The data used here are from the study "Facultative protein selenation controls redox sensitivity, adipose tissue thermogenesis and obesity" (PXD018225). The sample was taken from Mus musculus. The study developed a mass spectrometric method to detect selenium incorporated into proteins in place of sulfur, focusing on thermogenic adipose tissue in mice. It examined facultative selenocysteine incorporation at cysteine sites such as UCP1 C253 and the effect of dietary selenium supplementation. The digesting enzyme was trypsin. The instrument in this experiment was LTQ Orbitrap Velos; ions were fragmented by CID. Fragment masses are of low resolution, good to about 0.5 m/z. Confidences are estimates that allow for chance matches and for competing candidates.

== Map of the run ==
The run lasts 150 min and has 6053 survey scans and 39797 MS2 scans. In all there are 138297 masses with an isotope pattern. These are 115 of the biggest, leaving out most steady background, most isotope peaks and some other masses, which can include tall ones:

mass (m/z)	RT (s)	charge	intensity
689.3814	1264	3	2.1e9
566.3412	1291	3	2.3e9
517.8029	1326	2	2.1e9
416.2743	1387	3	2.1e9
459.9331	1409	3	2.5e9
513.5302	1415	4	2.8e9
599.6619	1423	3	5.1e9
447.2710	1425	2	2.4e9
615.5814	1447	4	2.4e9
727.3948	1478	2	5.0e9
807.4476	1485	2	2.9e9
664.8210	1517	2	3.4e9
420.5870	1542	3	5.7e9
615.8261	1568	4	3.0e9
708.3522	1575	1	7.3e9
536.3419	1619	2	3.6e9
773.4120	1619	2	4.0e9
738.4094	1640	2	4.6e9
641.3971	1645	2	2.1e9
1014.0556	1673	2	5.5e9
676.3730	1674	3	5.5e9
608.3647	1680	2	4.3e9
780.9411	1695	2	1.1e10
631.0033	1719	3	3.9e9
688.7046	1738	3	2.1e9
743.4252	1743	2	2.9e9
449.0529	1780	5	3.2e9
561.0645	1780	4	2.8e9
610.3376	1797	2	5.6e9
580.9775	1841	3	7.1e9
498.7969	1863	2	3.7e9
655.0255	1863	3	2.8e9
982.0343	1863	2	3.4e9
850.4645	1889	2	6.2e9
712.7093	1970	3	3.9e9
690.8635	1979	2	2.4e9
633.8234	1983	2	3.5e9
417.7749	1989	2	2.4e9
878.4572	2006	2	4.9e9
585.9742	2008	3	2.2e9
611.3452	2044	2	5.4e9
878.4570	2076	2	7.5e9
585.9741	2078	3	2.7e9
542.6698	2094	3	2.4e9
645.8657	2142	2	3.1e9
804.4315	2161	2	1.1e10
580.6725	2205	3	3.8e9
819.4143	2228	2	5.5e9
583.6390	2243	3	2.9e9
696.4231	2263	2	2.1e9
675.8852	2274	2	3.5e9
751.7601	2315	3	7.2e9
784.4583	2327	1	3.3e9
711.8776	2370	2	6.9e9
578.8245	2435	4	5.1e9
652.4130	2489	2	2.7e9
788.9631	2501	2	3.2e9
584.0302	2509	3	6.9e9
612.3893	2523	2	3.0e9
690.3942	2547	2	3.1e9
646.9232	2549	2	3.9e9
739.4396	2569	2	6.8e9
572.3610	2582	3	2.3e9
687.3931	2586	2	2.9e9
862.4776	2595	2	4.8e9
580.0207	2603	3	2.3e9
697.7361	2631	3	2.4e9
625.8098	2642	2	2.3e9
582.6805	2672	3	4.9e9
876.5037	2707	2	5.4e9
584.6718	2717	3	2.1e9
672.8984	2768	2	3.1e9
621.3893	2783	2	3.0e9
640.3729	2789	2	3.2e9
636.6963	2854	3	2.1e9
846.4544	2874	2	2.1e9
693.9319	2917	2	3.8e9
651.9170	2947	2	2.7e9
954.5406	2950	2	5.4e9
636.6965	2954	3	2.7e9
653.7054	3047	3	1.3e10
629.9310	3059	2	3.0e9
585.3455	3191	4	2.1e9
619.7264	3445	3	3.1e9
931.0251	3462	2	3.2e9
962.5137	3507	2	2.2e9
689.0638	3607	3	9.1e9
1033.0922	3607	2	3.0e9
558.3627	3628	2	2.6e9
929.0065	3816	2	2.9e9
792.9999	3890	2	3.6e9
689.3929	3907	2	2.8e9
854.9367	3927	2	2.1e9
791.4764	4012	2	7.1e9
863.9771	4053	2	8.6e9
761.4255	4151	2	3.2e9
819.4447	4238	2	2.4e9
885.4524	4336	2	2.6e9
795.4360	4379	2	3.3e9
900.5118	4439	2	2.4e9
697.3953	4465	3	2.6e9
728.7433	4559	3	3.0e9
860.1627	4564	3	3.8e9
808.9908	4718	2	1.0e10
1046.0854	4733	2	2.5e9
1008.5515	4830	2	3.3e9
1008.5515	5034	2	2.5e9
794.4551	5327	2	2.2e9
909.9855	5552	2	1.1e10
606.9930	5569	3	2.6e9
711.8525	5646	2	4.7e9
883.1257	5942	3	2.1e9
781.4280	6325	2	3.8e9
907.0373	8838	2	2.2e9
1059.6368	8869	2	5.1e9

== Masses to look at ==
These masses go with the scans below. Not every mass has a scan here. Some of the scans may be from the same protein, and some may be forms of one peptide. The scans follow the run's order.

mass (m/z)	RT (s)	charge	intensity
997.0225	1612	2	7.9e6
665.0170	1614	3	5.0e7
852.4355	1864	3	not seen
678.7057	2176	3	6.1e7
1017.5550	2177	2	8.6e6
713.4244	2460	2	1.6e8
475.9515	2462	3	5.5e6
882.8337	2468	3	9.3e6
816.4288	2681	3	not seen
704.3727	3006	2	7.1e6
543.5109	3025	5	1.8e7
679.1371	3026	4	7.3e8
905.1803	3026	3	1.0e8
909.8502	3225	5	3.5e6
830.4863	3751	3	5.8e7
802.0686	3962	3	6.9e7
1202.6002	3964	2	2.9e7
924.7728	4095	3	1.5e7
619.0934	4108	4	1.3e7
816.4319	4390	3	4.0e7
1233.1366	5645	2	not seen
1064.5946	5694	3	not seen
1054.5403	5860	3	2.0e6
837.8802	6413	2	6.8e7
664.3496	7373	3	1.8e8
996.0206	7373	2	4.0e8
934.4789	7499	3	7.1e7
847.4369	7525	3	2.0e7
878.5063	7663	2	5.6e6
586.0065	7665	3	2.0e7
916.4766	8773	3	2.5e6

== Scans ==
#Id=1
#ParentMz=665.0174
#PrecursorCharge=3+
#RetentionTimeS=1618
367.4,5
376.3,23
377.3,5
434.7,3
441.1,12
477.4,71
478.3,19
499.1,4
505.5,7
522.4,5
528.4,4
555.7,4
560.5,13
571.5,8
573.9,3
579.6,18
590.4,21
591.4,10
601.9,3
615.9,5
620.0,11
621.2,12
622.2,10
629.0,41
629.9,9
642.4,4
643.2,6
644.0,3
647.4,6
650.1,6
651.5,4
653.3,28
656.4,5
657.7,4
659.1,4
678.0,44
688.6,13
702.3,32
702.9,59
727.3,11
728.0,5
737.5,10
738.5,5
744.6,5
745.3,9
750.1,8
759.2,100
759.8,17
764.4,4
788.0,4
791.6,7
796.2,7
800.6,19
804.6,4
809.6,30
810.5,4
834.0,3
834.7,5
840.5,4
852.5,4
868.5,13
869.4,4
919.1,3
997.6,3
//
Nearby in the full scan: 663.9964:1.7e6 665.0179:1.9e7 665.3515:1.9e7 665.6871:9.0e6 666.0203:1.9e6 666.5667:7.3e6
Peptide call: (tmt)-HSLEGDEGSDFITK(tmt), very strong, 99%
Protein: Gamma-taxilin (Txlng, Q8BHN1)
Assigned peaks:
m/z 376.3: y1
m/z 477.4: y2
m/z 478.3: y2 iso1
m/z 571.5: b9 2+
m/z 590.4: y3
m/z 591.4: y3 iso1
m/z 620.0: b10-H2O 2+
m/z 621.2: y9 2+
m/z 629.0: b10 2+
m/z 702.3: b11 2+
m/z 737.5: y4
m/z 738.5: y4 iso1
m/z 759.2: b12 2+
m/z 800.6: b13-H2O 2+
m/z 809.6: b13 2+
m/z 852.5: y5
m/z 868.5: b6
m/z 869.4: b6 iso1
m/z 997.6: b7

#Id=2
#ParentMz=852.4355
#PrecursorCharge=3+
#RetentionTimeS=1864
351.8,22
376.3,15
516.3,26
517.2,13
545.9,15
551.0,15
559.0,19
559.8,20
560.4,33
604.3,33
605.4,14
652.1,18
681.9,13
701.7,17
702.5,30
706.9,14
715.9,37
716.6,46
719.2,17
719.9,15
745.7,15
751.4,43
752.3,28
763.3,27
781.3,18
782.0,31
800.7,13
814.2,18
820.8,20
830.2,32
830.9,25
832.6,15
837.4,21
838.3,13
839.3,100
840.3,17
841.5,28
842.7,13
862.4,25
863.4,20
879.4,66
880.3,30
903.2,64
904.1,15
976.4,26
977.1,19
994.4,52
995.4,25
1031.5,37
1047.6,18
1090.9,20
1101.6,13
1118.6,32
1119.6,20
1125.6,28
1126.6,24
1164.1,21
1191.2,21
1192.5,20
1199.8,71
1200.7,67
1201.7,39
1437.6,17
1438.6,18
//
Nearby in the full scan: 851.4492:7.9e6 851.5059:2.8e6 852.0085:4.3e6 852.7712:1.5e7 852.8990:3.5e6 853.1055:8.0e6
Peptide call: (tmt)-K(tmt)DNSQSPSQMDQFC(nem)K(tmt), very strong, 99%
Protein: Ras-related protein Rab-32 (Rab32, Q9CZE3)
Assigned peaks:
m/z 351.8: b2 2+
m/z 376.3: y1 or y3 2+
m/z 516.3: b5 2+
m/z 559.8: b6 2+
m/z 604.3: y2
m/z 605.4: y2 iso1
m/z 652.1: b8 2+
m/z 702.5: b2
m/z 706.9: b9-H2O 2+
m/z 715.9: b9 2+
m/z 719.2: y9 2+
m/z 751.4: y3
m/z 763.3: y10 2+
m/z 781.3: b10 2+
m/z 839.3: b11 2+
m/z 862.4: y4-NH3
m/z 879.4: y4
m/z 880.3: y4 iso1
m/z 903.2: b12 2+
m/z 994.4: y5
m/z 995.4: y5 iso1
m/z 1031.5: b5
m/z 1101.6: b6-NH3
m/z 1118.6: b6
m/z 1119.6: b6 iso1
m/z 1125.6: y6
m/z 1126.6: y6 iso1
m/z 1437.6: y9
m/z 1438.6: y9 iso1

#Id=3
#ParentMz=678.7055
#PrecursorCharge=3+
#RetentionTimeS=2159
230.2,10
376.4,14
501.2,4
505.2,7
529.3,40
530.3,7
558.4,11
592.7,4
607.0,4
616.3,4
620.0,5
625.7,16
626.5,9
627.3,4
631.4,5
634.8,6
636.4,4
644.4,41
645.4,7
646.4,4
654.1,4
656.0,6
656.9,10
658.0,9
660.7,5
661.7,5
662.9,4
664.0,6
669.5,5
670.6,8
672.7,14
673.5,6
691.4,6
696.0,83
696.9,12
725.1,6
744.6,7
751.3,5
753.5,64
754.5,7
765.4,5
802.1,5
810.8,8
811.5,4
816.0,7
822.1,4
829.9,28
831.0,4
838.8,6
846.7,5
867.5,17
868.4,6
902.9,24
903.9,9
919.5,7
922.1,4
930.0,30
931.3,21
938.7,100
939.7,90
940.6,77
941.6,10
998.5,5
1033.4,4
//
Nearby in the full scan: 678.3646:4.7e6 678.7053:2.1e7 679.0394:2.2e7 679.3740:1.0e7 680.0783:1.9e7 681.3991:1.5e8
Peptide call: (tmt)-ALDDK(tmt)NC(nem)WEK(tmt), very strong, 99%
Protein: Coatomer subunit alpha (Copa, Q8CIE6)
Assigned peaks:
m/z 376.4: y1
m/z 505.2: y2
m/z 529.3: b3
m/z 530.3: b3 iso1
m/z 558.4: b6 2+
m/z 644.4: b4
m/z 645.4: b4 iso1
m/z 691.4: y3
m/z 696.0: y6 2+
m/z 753.5: y7 2+
m/z 765.4: b8 2+
m/z 829.9: b9 2+
m/z 867.5: y9 2+
m/z 919.5: y4
m/z 1033.4: y5

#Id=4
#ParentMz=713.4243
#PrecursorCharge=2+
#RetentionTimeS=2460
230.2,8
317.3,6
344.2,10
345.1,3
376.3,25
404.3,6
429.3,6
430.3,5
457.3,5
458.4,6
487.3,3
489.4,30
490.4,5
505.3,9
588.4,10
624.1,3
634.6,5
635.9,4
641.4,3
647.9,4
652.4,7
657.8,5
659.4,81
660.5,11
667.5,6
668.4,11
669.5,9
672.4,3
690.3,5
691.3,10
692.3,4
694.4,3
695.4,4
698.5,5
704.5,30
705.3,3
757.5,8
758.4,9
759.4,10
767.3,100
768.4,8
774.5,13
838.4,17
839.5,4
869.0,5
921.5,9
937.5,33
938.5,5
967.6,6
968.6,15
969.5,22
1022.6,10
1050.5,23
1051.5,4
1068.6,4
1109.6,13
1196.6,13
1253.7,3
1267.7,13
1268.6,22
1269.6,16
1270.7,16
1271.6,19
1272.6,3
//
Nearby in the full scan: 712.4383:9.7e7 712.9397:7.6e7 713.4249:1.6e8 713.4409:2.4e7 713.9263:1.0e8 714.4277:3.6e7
Peptide call: (tmt)-SSTFDAVLK(tmt), very strong, 99%
Protein: Ras-related protein Rab-32 (Rab32, Q9CZE3)
Assigned peaks:
m/z 317.3: b1
m/z 376.3: y1 or a2
m/z 404.3: b2
m/z 487.3: b3-H2O
m/z 489.4: y2
m/z 490.4: y2 iso1
m/z 505.3: b3
m/z 588.4: y3
m/z 641.4: y4-H2O
m/z 652.4: b4
m/z 659.4: y4
m/z 660.5: y4 iso1
m/z 704.5: parent-H2O 2+
m/z 757.5: y5-NH3
m/z 767.3: b5
m/z 768.4: b5 iso1
m/z 774.5: y5
m/z 838.4: b6
m/z 839.5: b6 iso1
m/z 921.5: y6
m/z 937.5: b7
m/z 938.5: b7 iso1
m/z 1022.6: y7
m/z 1050.5: b8
m/z 1051.5: b8 iso1
m/z 1109.6: y8

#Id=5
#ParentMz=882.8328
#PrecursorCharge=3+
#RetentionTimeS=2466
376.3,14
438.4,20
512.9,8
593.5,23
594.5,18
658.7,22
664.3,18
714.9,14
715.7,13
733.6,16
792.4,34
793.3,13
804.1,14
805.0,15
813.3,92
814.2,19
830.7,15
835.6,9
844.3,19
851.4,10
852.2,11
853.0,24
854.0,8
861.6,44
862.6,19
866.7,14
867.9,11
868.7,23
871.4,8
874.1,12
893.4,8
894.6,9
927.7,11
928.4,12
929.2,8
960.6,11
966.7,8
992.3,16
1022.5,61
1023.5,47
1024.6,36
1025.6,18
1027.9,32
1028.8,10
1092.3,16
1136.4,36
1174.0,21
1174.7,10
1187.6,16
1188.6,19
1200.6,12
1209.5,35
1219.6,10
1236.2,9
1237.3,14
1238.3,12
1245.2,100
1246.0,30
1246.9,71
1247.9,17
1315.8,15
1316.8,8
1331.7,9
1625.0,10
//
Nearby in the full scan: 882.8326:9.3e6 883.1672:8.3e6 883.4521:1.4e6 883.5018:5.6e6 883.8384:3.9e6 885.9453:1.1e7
Peptide call: (tmt)-AYEAQTEPVLQYYQK(tmt)K(tmt), very strong, 99%
Protein: GTP:AMP phosphotransferase AK3, mitochondrial (Ak3, Q9WTP7)
Assigned peaks:
m/z 376.3: y1
m/z 512.9: y4 2+
m/z 664.3: b4
m/z 714.9: y7 2+
m/z 733.6: y2
m/z 792.4: b5
m/z 793.3: b5 iso1
m/z 813.3: y9 2+
m/z 861.6: y3
m/z 862.6: y3 iso1
m/z 868.7: y10-H2O 2+
m/z 893.4: b6 or b13 2+
m/z 928.4: y11 2+
m/z 992.3: y12 2+
m/z 1022.5: b7
m/z 1023.5: b7 iso1
m/z 1024.6: y4
m/z 1025.6: y4 iso1
m/z 1027.9: y13 2+
m/z 1092.3: y14 2+
m/z 1136.4: b15 2+
m/z 1174.0: y15 2+
m/z 1187.6: y5
m/z 1200.6: b9-H2O
m/z 1315.8: y6
m/z 1316.8: y6 iso1
m/z 1331.7: b10
m/z 1625.0: y9

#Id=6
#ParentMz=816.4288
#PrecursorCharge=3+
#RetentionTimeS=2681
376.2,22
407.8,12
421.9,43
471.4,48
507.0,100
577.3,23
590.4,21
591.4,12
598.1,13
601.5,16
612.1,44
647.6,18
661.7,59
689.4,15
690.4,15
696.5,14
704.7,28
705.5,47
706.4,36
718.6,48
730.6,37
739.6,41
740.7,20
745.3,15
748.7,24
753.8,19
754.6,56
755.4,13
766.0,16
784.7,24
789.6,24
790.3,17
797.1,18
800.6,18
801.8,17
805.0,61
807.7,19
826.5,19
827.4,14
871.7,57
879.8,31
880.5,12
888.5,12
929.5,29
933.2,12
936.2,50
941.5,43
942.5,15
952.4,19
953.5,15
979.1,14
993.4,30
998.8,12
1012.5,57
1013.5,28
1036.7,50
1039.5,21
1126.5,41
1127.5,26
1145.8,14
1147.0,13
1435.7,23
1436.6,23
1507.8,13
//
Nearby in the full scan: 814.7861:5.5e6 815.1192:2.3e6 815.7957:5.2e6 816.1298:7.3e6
Peptide call: (tmt)-FAQEHVAPLVSSMDENSK(tmt), very strong, 99%
Protein: Short/branched chain specific acyl-CoA dehydrogenase, mitochondrial (Acadsb, Q9DBL1)
Assigned peaks:
m/z 376.2: y1
m/z 421.9: b5 2+
m/z 471.4: b6 2+
m/z 507.0: b7 2+
m/z 577.3: y3
m/z 612.1: b9 2+
m/z 661.7: b10 2+
m/z 706.4: y4
m/z 718.6: y11 2+
m/z 748.7: b12 2+
m/z 753.8: y12 2+
m/z 805.0: b13-H2O 2+
m/z 871.7: b14 2+ or y14 2+
m/z 936.2: b15 2+ or y15 2+
m/z 941.5: b6
m/z 942.5: b6 iso1
m/z 952.4: y6
m/z 993.4: b16 2+
m/z 1012.5: b7
m/z 1013.5: b7 iso1
m/z 1036.7: b17 2+
m/z 1039.5: y7
m/z 1126.5: y8
m/z 1127.5: y8 iso1
m/z 1435.7: y11
m/z 1436.6: y11 iso1

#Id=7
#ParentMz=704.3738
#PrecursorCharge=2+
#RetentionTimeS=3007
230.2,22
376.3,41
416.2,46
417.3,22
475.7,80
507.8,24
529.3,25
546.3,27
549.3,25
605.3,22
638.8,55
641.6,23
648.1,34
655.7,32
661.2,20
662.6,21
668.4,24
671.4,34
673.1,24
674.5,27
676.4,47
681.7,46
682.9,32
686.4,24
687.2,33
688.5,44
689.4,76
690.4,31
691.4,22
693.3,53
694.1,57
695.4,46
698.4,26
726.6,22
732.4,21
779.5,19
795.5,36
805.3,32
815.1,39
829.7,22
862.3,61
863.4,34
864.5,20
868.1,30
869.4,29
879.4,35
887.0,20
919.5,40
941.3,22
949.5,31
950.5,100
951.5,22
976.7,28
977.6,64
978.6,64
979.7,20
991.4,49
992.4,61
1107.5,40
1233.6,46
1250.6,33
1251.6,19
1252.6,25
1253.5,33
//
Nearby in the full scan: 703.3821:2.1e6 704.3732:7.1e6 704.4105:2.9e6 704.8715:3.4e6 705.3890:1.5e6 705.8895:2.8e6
Peptide call: (tmt)-ADLFGEELER, very strong, 99%
Protein: Protein Tob2 (Tob2, Q9JM55)
Assigned peaks:
m/z 416.2: b2
m/z 529.3: b3
m/z 546.3: y4
m/z 676.4: b4
m/z 695.4: parent-H2O 2+
m/z 732.4: y6
m/z 862.3: b6
m/z 863.4: b6 iso1
m/z 879.4: y7
m/z 991.4: b7
m/z 992.4: y8
m/z 1107.5: y9
m/z 1233.6: b9

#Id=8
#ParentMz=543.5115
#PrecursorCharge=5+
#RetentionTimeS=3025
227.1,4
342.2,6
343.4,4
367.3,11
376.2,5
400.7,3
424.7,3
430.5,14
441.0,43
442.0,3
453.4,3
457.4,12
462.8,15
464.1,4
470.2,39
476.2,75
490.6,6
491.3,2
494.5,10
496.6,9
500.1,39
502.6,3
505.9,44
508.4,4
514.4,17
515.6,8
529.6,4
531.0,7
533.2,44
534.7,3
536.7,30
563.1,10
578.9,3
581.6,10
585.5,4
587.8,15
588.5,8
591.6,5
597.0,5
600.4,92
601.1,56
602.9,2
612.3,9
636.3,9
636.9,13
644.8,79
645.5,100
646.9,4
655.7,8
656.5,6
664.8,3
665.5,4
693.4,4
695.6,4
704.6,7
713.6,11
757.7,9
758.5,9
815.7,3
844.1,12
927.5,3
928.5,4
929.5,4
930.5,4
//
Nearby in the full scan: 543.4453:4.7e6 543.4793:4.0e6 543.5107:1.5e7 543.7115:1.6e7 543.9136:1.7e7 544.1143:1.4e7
Peptide call: (tmt)-K(tmt)YYFNNPEDGFFK(tmt)K(tmt), very strong, 99%
Protein: ER membrane protein complex subunit 3 (Emc3, Q99KI3)
Assigned peaks:
m/z 367.3: y2 2+
m/z 376.2: y1
m/z 441.0: y3 2+
m/z 457.4: b3 2+
m/z 476.2: y8 3+
m/z 514.4: y4 2+ or y9 3+
m/z 587.8: b5 2+
m/z 600.4: y6 2+
m/z 644.8: b6 2+
m/z 693.4: b7 2+
m/z 713.6: y8 2+
m/z 757.7: b8 2+
m/z 844.1: b10 2+

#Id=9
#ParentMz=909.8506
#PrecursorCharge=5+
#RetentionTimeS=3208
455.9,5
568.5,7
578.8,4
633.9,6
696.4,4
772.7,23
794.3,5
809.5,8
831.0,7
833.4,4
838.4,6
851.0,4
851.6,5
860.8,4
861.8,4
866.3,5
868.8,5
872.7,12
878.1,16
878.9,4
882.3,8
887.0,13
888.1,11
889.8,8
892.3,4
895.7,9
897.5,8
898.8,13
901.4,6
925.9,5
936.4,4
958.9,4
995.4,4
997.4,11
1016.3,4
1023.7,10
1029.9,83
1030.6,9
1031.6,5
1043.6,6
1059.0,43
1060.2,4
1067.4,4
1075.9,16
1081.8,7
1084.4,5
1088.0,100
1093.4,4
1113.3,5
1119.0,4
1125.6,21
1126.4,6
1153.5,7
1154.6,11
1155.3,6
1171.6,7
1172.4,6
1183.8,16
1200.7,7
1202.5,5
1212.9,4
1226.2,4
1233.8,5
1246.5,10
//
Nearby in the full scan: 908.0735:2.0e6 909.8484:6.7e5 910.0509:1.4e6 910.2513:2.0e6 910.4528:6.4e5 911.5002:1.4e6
Peptide call: no reliable match

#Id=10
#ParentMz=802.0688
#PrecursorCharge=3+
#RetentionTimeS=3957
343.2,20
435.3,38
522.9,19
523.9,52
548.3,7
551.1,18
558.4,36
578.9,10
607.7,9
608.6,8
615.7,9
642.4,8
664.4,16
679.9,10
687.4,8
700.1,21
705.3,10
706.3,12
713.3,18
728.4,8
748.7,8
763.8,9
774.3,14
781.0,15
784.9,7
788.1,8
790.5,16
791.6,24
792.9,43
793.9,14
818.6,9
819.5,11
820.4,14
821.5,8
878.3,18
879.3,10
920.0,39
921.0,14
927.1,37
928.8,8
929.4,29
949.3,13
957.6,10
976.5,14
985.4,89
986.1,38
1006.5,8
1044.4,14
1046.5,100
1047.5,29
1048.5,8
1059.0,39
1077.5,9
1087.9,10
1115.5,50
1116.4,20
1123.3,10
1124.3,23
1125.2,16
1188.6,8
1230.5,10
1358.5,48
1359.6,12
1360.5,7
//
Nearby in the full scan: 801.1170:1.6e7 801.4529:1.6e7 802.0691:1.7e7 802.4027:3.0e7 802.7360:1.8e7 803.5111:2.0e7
Peptide call: (tmt)-LPSDASEDADQPAGDSAIFLR, very strong, 99%
Protein: Coiled-coil domain-containing protein 22 (Ccdc22, Q9JIG7)
Assigned peaks:
m/z 343.2: b1
m/z 435.3: y3
m/z 523.9: y10 2+
m/z 548.3: y4
m/z 558.4: b9 2+
m/z 578.9: y11-H2O 2+
m/z 615.7: b10 2+
m/z 642.4: b4
m/z 679.9: b11 2+
m/z 706.3: y6
m/z 713.3: b5
m/z 728.4: b12 2+
m/z 763.8: b13 2+
m/z 878.3: y8
m/z 879.3: y8 iso1
m/z 920.0: b17-H2O 2+
m/z 928.8: b17 2+
m/z 929.4: b7
m/z 949.3: y9
m/z 976.5: b18-H2O 2+
m/z 985.4: b18 2+
m/z 1044.4: b8
m/z 1046.5: y10
m/z 1047.5: y10 iso1
m/z 1059.0: b19 2+
m/z 1115.5: b9 or b20 2+
m/z 1230.5: b10
m/z 1358.5: b11
m/z 1359.6: b11 iso1

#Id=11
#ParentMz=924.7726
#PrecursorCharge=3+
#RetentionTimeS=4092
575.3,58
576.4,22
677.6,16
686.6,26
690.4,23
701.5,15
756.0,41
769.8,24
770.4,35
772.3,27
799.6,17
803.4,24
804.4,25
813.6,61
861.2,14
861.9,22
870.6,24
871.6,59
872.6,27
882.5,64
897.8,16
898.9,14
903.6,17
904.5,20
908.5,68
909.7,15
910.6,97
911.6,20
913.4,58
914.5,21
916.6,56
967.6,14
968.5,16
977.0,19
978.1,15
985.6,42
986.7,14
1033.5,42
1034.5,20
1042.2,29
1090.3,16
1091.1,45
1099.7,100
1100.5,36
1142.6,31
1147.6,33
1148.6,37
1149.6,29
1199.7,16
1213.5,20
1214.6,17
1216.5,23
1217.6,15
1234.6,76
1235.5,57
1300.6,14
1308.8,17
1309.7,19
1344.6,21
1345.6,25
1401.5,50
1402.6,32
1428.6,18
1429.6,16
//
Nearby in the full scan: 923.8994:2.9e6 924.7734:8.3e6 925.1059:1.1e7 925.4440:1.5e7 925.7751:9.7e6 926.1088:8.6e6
Peptide call: (tmt)-NSC(nem)IVC(nem)NMGHSNTEIDVTSLR, very strong, 99%
Protein: S-adenosylhomocysteine hydrolase-like protein 1 (Ahcyl1, Q80SW1)
Assigned peaks:
m/z 575.3: y5
m/z 576.4: y5 iso1
m/z 686.6: y12 2+
m/z 690.4: y6
m/z 769.8: b10 2+
m/z 772.3: b4
m/z 803.4: y7
m/z 804.4: b11-H2O 2+ or y20-H2O 3+
m/z 813.6: b11 2+
m/z 870.6: b12 2+
m/z 871.6: b5
m/z 872.6: b5 iso1
m/z 985.6: b14 2+
m/z 1033.5: y9
m/z 1034.5: y9 iso1
m/z 1042.2: b15 2+
m/z 1099.7: b16 2+
m/z 1147.6: y10
m/z 1199.7: b18 2+
m/z 1213.5: b7
m/z 1214.6: b7 iso1
m/z 1234.6: y11
m/z 1235.5: y11 iso1
m/z 1344.6: b8
m/z 1401.5: b9
m/z 1402.6: b9 iso1
m/z 1428.6: y13
m/z 1429.6: y13 iso1

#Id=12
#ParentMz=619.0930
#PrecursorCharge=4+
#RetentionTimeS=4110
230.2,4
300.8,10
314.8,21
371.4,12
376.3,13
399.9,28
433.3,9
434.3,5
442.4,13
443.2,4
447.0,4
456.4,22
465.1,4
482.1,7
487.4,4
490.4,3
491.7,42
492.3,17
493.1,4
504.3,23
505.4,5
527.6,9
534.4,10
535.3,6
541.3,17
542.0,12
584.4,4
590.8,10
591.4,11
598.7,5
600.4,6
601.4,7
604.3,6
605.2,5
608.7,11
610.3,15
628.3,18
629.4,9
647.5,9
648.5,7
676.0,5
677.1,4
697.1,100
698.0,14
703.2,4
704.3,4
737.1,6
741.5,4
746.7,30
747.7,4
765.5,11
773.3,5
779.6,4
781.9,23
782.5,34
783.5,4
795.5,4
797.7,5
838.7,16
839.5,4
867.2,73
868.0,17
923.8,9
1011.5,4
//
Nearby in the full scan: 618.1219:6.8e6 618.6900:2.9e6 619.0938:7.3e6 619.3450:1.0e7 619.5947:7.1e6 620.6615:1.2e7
Peptide call: (tmt)-GFGHIGIAVPDVYSAC(nem)K(tmt)R, very strong, 99%
Protein: Lactoylglutathione lyase (Glo1, Q9CPU0)
Assigned peaks:
m/z 314.8: b4 2+
m/z 371.4: b5 2+
m/z 399.9: b6 2+
m/z 456.4: b7 2+
m/z 491.7: b8 2+
m/z 541.3: b9 2+ or y6 2+
m/z 590.8: y7 2+
m/z 610.3: b4-H2O or y14-H2O 3+
m/z 628.3: b4
m/z 629.4: b4 iso1
m/z 647.5: b11 2+
m/z 697.1: y9 2+ or b12 2+
m/z 741.5: b5
m/z 746.7: y10 2+
m/z 781.9: y11 2+
m/z 838.7: y12 2+
m/z 867.2: y13 2+
m/z 923.8: y14 2+

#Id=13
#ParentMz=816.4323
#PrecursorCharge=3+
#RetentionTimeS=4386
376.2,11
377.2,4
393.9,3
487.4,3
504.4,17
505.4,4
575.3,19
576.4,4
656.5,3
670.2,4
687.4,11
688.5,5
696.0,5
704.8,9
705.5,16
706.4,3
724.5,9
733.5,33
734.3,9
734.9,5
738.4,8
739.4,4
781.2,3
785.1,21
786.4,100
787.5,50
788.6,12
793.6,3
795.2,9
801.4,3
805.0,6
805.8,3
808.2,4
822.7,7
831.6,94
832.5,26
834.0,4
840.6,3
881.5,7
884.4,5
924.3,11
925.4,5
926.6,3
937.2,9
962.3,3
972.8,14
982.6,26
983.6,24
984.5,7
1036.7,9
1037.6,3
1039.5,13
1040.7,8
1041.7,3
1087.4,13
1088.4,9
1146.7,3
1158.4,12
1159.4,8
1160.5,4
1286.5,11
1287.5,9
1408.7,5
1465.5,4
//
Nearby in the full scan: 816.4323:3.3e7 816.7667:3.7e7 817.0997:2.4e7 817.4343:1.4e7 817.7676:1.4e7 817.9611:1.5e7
Peptide call: (tmt)-QVMVVPVGPTC(nem)DEYAQK(tmt), very strong, 99%
Protein: Threonine--tRNA ligase 1, cytoplasmic (Tars1, Q9D0R2)
Assigned peaks:
m/z 376.2: y1
m/z 377.2: y1 iso1
m/z 504.4: y2
m/z 505.4: y2 iso1
m/z 575.3: y3
m/z 576.4: y3 iso1
m/z 656.5: y8 2+
m/z 687.4: b4
m/z 688.5: b4 iso1
m/z 704.8: y9 2+
m/z 724.5: b11-H2O 2+ or y10-H2O 2+
m/z 733.5: b11 2+ or y10 2+
m/z 738.4: y4
m/z 739.4: y4 iso1
m/z 786.4: b5
m/z 787.5: b5 iso1
m/z 831.6: y12 2+
m/z 937.2: b14 2+
m/z 972.8: b15 2+
m/z 982.6: b7 or y6
m/z 1036.7: b16 2+ or y16-H2O 2+
m/z 1039.5: b8
m/z 1040.7: b8 iso1
m/z 1408.7: y9

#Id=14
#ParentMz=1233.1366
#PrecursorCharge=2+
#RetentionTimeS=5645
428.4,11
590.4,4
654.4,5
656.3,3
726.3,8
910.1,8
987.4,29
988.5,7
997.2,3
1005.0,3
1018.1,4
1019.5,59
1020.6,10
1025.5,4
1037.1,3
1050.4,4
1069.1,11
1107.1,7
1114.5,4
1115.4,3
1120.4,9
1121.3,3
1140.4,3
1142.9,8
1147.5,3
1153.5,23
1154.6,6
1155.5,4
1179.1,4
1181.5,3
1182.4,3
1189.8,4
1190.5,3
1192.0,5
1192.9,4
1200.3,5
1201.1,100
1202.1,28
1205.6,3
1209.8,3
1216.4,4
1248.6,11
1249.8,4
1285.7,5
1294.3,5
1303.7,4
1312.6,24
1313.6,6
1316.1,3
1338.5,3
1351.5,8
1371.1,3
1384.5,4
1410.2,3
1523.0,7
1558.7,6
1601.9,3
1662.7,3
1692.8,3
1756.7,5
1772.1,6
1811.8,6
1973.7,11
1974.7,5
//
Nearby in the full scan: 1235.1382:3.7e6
Peptide call: (tmt)-VVPPSPMTDPTMLTDM(ox)MK(tmt), weak, 45%; alternatively (tmt)-VVPPSPMTDPTMLTDMM(ox)K(tmt), weak, 40%
The site of the modification is ambiguous.
Protein: ER membrane protein complex subunit 3 (Emc3, Q99KI3)
Assigned peaks (best match):
m/z 428.4: b2
m/z 654.4: y3
m/z 1019.5: y16 2+
m/z 1069.1: y17 2+
m/z 1114.5: y7
m/z 1115.4: y7 iso1
m/z 1153.5: b9
m/z 1154.6: b9 iso1
m/z 1312.6: y9
m/z 1313.6: y9 iso1
m/z 1351.5: b11
m/z 1756.7: y13
m/z 1811.8: b15

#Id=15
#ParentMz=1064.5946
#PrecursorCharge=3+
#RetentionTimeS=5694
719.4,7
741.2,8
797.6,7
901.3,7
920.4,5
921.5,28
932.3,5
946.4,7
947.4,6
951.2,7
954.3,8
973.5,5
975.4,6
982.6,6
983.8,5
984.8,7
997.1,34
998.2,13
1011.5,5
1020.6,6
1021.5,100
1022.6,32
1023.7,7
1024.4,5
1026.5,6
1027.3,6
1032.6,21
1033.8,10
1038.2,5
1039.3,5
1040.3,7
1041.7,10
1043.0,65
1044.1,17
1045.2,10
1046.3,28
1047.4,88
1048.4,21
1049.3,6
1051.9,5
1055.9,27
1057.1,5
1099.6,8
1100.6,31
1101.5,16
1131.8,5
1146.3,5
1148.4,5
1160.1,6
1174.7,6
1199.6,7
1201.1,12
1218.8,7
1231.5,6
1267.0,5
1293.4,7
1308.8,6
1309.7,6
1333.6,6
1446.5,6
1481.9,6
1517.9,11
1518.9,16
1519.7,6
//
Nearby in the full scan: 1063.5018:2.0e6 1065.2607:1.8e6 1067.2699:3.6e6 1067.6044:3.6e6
Peptide call: (tmt)-ASSTC(nem)QLTFENVK(tmt)VPETNILGK(tmt), strong, 90%
Protein: Short/branched chain specific acyl-CoA dehydrogenase, mitochondrial (Acadsb, Q9DBL1)
Assigned peaks:
m/z 932.3: b6
m/z 997.1: b13 2+
m/z 1046.3: b14 2+
m/z 1100.6: y8
m/z 1101.5: y8 iso1
m/z 1199.6: y9
m/z 1201.1: b17-H2O 2+
m/z 1308.8: y18 2+
m/z 1446.5: y21 2+

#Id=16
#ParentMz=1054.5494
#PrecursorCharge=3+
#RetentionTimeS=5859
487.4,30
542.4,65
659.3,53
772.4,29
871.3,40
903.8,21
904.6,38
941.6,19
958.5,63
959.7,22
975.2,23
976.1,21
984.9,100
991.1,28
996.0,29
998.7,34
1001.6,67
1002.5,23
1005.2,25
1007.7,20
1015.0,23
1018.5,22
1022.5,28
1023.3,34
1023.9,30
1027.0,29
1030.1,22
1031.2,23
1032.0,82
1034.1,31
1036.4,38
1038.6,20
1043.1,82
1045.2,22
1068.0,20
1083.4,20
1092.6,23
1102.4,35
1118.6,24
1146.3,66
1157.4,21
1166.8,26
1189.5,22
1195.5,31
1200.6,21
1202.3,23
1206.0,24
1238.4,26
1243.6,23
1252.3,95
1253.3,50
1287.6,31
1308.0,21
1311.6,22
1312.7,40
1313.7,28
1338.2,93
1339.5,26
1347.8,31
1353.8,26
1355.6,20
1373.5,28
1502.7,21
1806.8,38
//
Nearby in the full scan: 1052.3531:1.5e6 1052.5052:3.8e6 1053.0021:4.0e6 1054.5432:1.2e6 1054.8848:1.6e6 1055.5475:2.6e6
Peptide call: (tmt)-AADGDLVSPATQPC(nem)AVLDSFK(tmt)ETSR, strong, 90%
Protein: Gamma-taxilin (Txlng, Q8BHN1)
Assigned peaks:
m/z 487.4: b3
m/z 542.4: y7 2+
m/z 659.3: b5
m/z 772.4: b6
m/z 871.3: b7
m/z 903.8: y13 2+
m/z 958.5: b8
m/z 959.7: b8 iso1
m/z 1018.5: y15 2+
m/z 1031.2: b18-H2O 2+
m/z 1045.2: y16-H2O 2+
m/z 1083.4: y7 or b19 2+
m/z 1102.4: y17 2+
m/z 1146.3: y18 2+
m/z 1157.4: b20 2+
m/z 1195.5: y19 2+
m/z 1252.3: y20 2+
m/z 1311.6: y9
m/z 1338.2: y22 2+
m/z 1355.6: b12
m/z 1806.8: y13

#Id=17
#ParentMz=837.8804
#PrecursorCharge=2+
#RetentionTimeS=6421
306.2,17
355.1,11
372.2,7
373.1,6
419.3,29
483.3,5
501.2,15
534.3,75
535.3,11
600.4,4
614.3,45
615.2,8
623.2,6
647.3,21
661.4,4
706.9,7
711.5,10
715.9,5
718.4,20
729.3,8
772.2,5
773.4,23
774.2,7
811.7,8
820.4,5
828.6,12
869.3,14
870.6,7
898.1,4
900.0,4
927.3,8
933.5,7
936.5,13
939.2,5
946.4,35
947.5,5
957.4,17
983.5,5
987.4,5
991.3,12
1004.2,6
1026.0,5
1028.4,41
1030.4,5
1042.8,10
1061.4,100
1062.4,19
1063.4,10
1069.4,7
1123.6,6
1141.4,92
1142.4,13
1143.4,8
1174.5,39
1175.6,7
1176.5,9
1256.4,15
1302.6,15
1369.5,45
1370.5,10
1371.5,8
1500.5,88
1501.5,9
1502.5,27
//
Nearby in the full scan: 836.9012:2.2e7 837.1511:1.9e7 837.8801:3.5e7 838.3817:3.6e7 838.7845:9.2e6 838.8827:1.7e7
Peptide call: (ac)-SDQQLDC(nem)ALDLMR, very strong, 99%
Protein: F-actin-capping protein subunit beta (Capzb, P47757)
Assigned peaks:
m/z 306.2: y2
m/z 355.1: b3-H2O
m/z 373.1: b3
m/z 419.3: y3
m/z 501.2: b4
m/z 534.3: y4
m/z 535.3: y4 iso1
m/z 614.3: b5
m/z 615.2: b5 iso1
m/z 647.3: y5
m/z 706.9: y11-H2O 2+
m/z 715.9: y11 2+
m/z 718.4: y6
m/z 729.3: b6
m/z 773.4: y12 2+
m/z 939.2: b7-H2O
m/z 946.4: y7
m/z 947.5: y7 iso1
m/z 957.4: b7
m/z 1028.4: b8
m/z 1061.4: y8
m/z 1062.4: y8 iso1
m/z 1141.4: b9
m/z 1142.4: b9 iso1
m/z 1174.5: y9
m/z 1175.6: y9 iso1
m/z 1256.4: b10
m/z 1302.6: y10
m/z 1369.5: b11
m/z 1370.5: b11 iso1
m/z 1500.5: b12
m/z 1501.5: b12 iso1

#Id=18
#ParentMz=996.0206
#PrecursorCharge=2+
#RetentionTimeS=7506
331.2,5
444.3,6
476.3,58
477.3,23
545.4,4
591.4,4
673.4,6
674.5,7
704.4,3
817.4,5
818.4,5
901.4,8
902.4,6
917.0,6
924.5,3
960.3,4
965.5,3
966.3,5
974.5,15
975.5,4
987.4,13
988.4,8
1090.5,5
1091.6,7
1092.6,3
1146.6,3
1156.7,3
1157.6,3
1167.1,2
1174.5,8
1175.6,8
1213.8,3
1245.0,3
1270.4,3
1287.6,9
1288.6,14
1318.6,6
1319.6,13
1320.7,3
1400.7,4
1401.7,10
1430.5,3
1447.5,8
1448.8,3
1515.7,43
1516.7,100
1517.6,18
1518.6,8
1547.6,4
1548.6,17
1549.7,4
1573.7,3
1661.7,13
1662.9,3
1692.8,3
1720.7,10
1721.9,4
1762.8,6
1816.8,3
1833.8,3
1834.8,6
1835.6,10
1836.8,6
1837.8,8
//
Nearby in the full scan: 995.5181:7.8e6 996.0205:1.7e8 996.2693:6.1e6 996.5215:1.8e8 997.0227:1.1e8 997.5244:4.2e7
Peptide call: (tmt)-TLTQC(nem)SWLLDGFPR, very strong, 99%
Protein: GTP:AMP phosphotransferase AK3, mitochondrial (Ak3, Q9WTP7)
Assigned peaks:
m/z 331.2: b1
m/z 444.3: b2
m/z 476.3: y4
m/z 477.3: y4 iso1
m/z 545.4: b3
m/z 673.4: b4
m/z 704.4: y6
m/z 817.4: y7
m/z 901.4: b5
m/z 902.4: b5 iso1
m/z 1090.5: y9
m/z 1174.5: b7
m/z 1287.6: b8
m/z 1318.6: y10
m/z 1400.7: b9
m/z 1515.7: b10
m/z 1547.6: y12
m/z 1816.8: b13

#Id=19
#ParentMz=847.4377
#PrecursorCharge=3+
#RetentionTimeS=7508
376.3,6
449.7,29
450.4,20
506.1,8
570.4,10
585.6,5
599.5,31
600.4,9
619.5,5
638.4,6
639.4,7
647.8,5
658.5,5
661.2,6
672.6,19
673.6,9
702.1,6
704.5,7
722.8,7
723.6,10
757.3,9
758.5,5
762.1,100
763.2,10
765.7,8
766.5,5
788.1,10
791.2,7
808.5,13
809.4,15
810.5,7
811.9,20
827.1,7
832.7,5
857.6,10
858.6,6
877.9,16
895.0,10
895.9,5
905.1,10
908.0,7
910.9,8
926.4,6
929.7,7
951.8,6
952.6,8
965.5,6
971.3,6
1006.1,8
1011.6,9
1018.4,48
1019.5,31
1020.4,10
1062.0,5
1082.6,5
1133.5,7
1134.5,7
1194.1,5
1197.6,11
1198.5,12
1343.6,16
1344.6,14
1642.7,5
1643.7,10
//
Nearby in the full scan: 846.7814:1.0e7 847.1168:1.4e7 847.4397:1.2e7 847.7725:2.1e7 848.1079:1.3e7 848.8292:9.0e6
Peptide call: (tmt)-DRGGPADIWPLDPLNGEWFR, very strong, 99%
Protein: N-acylethanolamine-hydrolyzing acid amidase (Naaa, Q9D7V9)
Assigned peaks:
m/z 449.7: b7 2+
m/z 506.1: b8 2+
m/z 599.5: b9 2+
m/z 647.8: b10 2+
m/z 672.6: y11 2+
m/z 704.5: b11 2+
m/z 762.1: b12 2+
m/z 765.7: y12 2+
m/z 791.2: y6-NH3
m/z 808.5: y6
m/z 952.6: b16 2+
m/z 1011.6: b8
m/z 1018.4: y8
m/z 1019.5: y8 iso1
m/z 1133.5: y9
m/z 1197.6: b9
m/z 1343.6: y11
m/z 1344.6: y11 iso1
m/z 1642.7: y13

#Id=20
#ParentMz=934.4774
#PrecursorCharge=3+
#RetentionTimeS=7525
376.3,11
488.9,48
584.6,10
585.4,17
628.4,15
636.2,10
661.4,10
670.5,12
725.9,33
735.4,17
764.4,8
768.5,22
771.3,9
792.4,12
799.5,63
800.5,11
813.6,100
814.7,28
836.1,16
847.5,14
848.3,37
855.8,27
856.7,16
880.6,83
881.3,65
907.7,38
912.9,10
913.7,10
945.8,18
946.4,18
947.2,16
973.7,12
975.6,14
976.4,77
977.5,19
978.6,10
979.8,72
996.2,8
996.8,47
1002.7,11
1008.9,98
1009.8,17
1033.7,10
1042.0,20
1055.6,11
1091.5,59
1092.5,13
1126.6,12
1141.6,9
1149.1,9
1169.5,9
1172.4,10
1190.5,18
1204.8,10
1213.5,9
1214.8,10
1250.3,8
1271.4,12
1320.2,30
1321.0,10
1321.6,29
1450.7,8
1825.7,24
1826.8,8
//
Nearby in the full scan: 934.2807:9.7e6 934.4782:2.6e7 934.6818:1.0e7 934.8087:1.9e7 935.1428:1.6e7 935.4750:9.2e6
Peptide call: (tmt)-VNPVEYSTAMEFLDPSGPMMK(tmt), very strong, 99%
Protein: Sphingomyelin phosphodiesterase 4 (Smpd4, Q6ZPR5)
Assigned peaks:
m/z 376.3: y1
m/z 488.9: y7 2+
m/z 661.4: b10 2+
m/z 725.9: b11 2+
m/z 735.4: y4
m/z 768.5: b5
m/z 792.4: y5
m/z 799.5: b12 2+
m/z 855.8: b13 2+
m/z 976.4: y7
m/z 977.5: y7 iso1
m/z 996.8: b16-H2O 2+
m/z 1091.5: y8
m/z 1092.5: y8 iso1
m/z 1190.5: b9
m/z 1204.8: y9 or b20-H2O 2+
m/z 1213.5: b20 2+
m/z 1321.6: b10
m/z 1450.7: b11
m/z 1825.7: b14
m/z 1826.8: b14 iso1

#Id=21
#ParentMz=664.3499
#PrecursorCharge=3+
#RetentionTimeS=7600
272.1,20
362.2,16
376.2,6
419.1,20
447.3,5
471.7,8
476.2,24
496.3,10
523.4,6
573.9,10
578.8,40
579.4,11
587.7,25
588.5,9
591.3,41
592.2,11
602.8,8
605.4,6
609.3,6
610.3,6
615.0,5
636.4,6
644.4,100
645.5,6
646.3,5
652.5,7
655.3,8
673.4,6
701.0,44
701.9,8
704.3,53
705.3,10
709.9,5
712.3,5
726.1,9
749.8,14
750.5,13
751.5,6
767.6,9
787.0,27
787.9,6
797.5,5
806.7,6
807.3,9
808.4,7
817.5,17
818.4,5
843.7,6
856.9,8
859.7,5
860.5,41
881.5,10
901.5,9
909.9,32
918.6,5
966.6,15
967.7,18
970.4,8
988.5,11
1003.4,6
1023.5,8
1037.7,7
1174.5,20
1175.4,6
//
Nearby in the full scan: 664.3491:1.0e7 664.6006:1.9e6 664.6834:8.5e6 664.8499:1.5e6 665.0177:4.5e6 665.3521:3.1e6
Same neutral mass as scan 18, in a different charge state, but 2 min later. Shared peaks include that scan's b4, b5, b7, y4, y6 and y7.
Peptide call: (tmt)-TLTQC(nem)SWLLDGFPR, very strong, 99%
Protein: GTP:AMP phosphotransferase AK3, mitochondrial (Ak3, Q9WTP7)
Assigned peaks:
m/z 272.1: y2
m/z 419.1: y3
m/z 476.2: y4
m/z 578.8: b7-H2O 2+
m/z 587.7: b7 2+
m/z 591.3: y5
m/z 592.2: y5 iso1
m/z 644.4: b8 2+
m/z 655.3: b4-H2O
m/z 673.4: b4
m/z 701.0: b9 2+
m/z 704.3: y6
m/z 705.3: y6 iso1
m/z 787.0: b11 2+
m/z 817.5: y7
m/z 818.4: y7 iso1
m/z 860.5: b12 2+
m/z 901.5: b5
m/z 970.4: b6-H2O
m/z 988.5: b6
m/z 1003.4: y8
m/z 1174.5: b7
m/z 1175.4: b7 iso1

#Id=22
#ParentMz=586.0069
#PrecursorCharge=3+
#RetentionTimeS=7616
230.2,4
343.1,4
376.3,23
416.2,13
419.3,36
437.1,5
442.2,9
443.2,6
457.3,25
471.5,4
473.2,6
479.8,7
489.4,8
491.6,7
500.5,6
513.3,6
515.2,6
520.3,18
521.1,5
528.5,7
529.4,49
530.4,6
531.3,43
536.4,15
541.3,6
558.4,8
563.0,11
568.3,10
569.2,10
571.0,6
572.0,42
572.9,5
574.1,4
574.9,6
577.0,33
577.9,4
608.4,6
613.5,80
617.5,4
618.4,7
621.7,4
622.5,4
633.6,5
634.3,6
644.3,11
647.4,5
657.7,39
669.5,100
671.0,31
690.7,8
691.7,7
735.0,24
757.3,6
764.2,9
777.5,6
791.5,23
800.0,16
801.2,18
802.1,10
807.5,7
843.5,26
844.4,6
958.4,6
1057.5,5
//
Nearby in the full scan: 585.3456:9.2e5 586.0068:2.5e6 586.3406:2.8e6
Peptide call: (tmt)-ADDLLRPVLDMLR, very strong, 99%
Protein: A-kinase anchoring protein 17A (Akap17a, A0AAA9WW07)
Assigned peaks:
m/z 416.2: b2
m/z 419.3: y3
m/z 457.3: b6 2+
m/z 500.5: y8 2+
m/z 513.3: b3-H2O
m/z 531.3: b3
m/z 613.5: y10 2+
m/z 644.3: b4
m/z 647.4: y5
m/z 669.5: b10 2+
m/z 671.0: y11 2+
m/z 735.0: b11 2+
m/z 757.3: b5
m/z 791.5: b12 2+
m/z 843.5: y7
m/z 844.4: y7 iso1

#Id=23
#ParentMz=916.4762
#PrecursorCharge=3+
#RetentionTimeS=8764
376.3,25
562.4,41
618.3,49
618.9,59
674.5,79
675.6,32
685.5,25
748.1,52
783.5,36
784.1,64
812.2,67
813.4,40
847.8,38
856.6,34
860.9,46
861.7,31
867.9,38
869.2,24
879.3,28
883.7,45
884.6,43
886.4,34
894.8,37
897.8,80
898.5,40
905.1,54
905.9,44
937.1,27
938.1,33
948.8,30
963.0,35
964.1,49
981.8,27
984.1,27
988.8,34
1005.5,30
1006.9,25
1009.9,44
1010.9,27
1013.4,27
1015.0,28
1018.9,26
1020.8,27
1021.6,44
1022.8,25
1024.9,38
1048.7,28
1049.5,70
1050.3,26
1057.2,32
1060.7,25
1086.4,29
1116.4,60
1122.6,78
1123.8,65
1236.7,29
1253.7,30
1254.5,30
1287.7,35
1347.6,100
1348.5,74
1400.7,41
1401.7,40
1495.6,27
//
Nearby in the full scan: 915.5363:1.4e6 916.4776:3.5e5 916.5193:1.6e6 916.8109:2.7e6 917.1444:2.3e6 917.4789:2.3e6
Peptide call: (tmt)-LIAQAC(nem)VSIFPDSGNFNVDNIR, weak, 60%
Protein: T-complex protein 1 subunit theta (Cct8, P42932), if the peptide is right
Assigned peaks:
m/z 674.5: y12 2+
m/z 748.1: y13 2+
m/z 847.8: y15 2+
m/z 879.3: b14 2+
m/z 897.8: y16 2+
m/z 1009.9: b16 2+
m/z 1048.7: y9
m/z 1116.4: b18 2+
m/z 1236.7: b9-NH3
m/z 1253.7: b9
m/z 1347.6: y12
m/z 1348.5: y12 iso1
m/z 1400.7: b10
m/z 1401.7: b10 iso1

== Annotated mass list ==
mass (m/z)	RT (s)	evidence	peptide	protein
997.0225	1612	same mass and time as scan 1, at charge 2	(tmt)-HSLEGDEGSDFITK(tmt)	Txlng
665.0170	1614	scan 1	(tmt)-HSLEGDEGSDFITK(tmt)	Txlng
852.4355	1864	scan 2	(tmt)-K(tmt)DNSQSPSQMDQFC(nem)K(tmt)	Rab32
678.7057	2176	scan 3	(tmt)-ALDDK(tmt)NC(nem)WEK(tmt)	Copa
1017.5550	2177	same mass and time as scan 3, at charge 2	(tmt)-ALDDK(tmt)NC(nem)WEK(tmt)	Copa
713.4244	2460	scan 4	(tmt)-SSTFDAVLK(tmt)	Rab32
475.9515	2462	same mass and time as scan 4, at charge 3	(tmt)-SSTFDAVLK(tmt)	Rab32
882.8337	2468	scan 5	(tmt)-AYEAQTEPVLQYYQK(tmt)K(tmt)	Ak3
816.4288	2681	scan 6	(tmt)-FAQEHVAPLVSSMDENSK(tmt)	Acadsb
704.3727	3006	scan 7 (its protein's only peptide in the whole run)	(tmt)-ADLFGEELER	Tob2 (rests on one peptide)
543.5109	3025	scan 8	(tmt)-K(tmt)YYFNNPEDGFFK(tmt)K(tmt)	Emc3
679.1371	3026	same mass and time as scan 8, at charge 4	(tmt)-K(tmt)YYFNNPEDGFFK(tmt)K(tmt)	Emc3
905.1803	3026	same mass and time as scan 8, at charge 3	(tmt)-K(tmt)YYFNNPEDGFFK(tmt)K(tmt)	Emc3
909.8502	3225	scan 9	unassigned	-
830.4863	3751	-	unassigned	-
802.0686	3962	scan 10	(tmt)-LPSDASEDADQPAGDSAIFLR	Ccdc22
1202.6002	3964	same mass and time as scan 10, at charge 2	(tmt)-LPSDASEDADQPAGDSAIFLR	Ccdc22
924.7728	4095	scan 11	(tmt)-NSC(nem)IVC(nem)NMGHSNTEIDVTSLR	Ahcyl1
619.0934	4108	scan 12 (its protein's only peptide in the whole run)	(tmt)-GFGHIGIAVPDVYSAC(nem)K(tmt)R	Glo1 (rests on one peptide)
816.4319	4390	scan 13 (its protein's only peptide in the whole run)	(tmt)-QVMVVPVGPTC(nem)DEYAQK(tmt)	Tars1 (rests on one peptide)
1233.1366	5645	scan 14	(tmt)-VVPPSPMTDPTMLTDM(ox)MK(tmt) (site uncertain)	Emc3
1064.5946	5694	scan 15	(tmt)-ASSTC(nem)QLTFENVK(tmt)VPETNILGK(tmt)	Acadsb
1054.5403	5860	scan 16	(tmt)-AADGDLVSPATQPC(nem)AVLDSFK(tmt)ETSR	Txlng
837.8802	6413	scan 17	(ac)-SDQQLDC(nem)ALDLMR	Capzb
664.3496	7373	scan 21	(tmt)-TLTQC(nem)SWLLDGFPR	Ak3
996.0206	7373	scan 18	(tmt)-TLTQC(nem)SWLLDGFPR	Ak3
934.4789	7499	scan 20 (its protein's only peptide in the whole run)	(tmt)-VNPVEYSTAMEFLDPSGPMMK(tmt)	Smpd4 (rests on one peptide)
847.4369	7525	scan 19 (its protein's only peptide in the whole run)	(tmt)-DRGGPADIWPLDPLNGEWFR	Naaa (rests on one peptide)
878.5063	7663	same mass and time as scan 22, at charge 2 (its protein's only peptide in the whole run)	(tmt)-ADDLLRPVLDMLR	Akap17a (rests on one peptide)
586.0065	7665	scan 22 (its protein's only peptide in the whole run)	(tmt)-ADDLLRPVLDMLR	Akap17a (rests on one peptide)
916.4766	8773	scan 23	(tmt)-LIAQAC(nem)VSIFPDSGNFNVDNIR (uncertain)	Cct8, if the peptide is right

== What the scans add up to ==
- Scans 1 and 16: 2 peptides of Gamma-taxilin (Txlng, Q8BHN1). These scans cover residues 78-91 and 463-487 of its 524 residues.
- Scans 2 and 4: 2 peptides of Ras-related protein Rab-32 (Rab32, Q9CZE3). These scans cover residues 109-117 and 147-161 of its 223 residues.
- Scans 5, 18 and 21: 2 peptides of GTP:AMP phosphotransferase AK3, mitochondrial (Ak3, Q9WTP7). These scans cover residues 81-94 and 175-190 of its 227 residues.
- Scans 6 and 15: 2 peptides of Short/branched chain specific acyl-CoA dehydrogenase, mitochondrial (Acadsb, Q9DBL1). These scans cover residues 71-88 and 257-278 of its 432 residues.
- Scans 8 and 14: 2 peptides of ER membrane protein complex subunit 3 (Emc3, Q99KI3). These scans cover residues 77-90 and 95-112 of its 261 residues.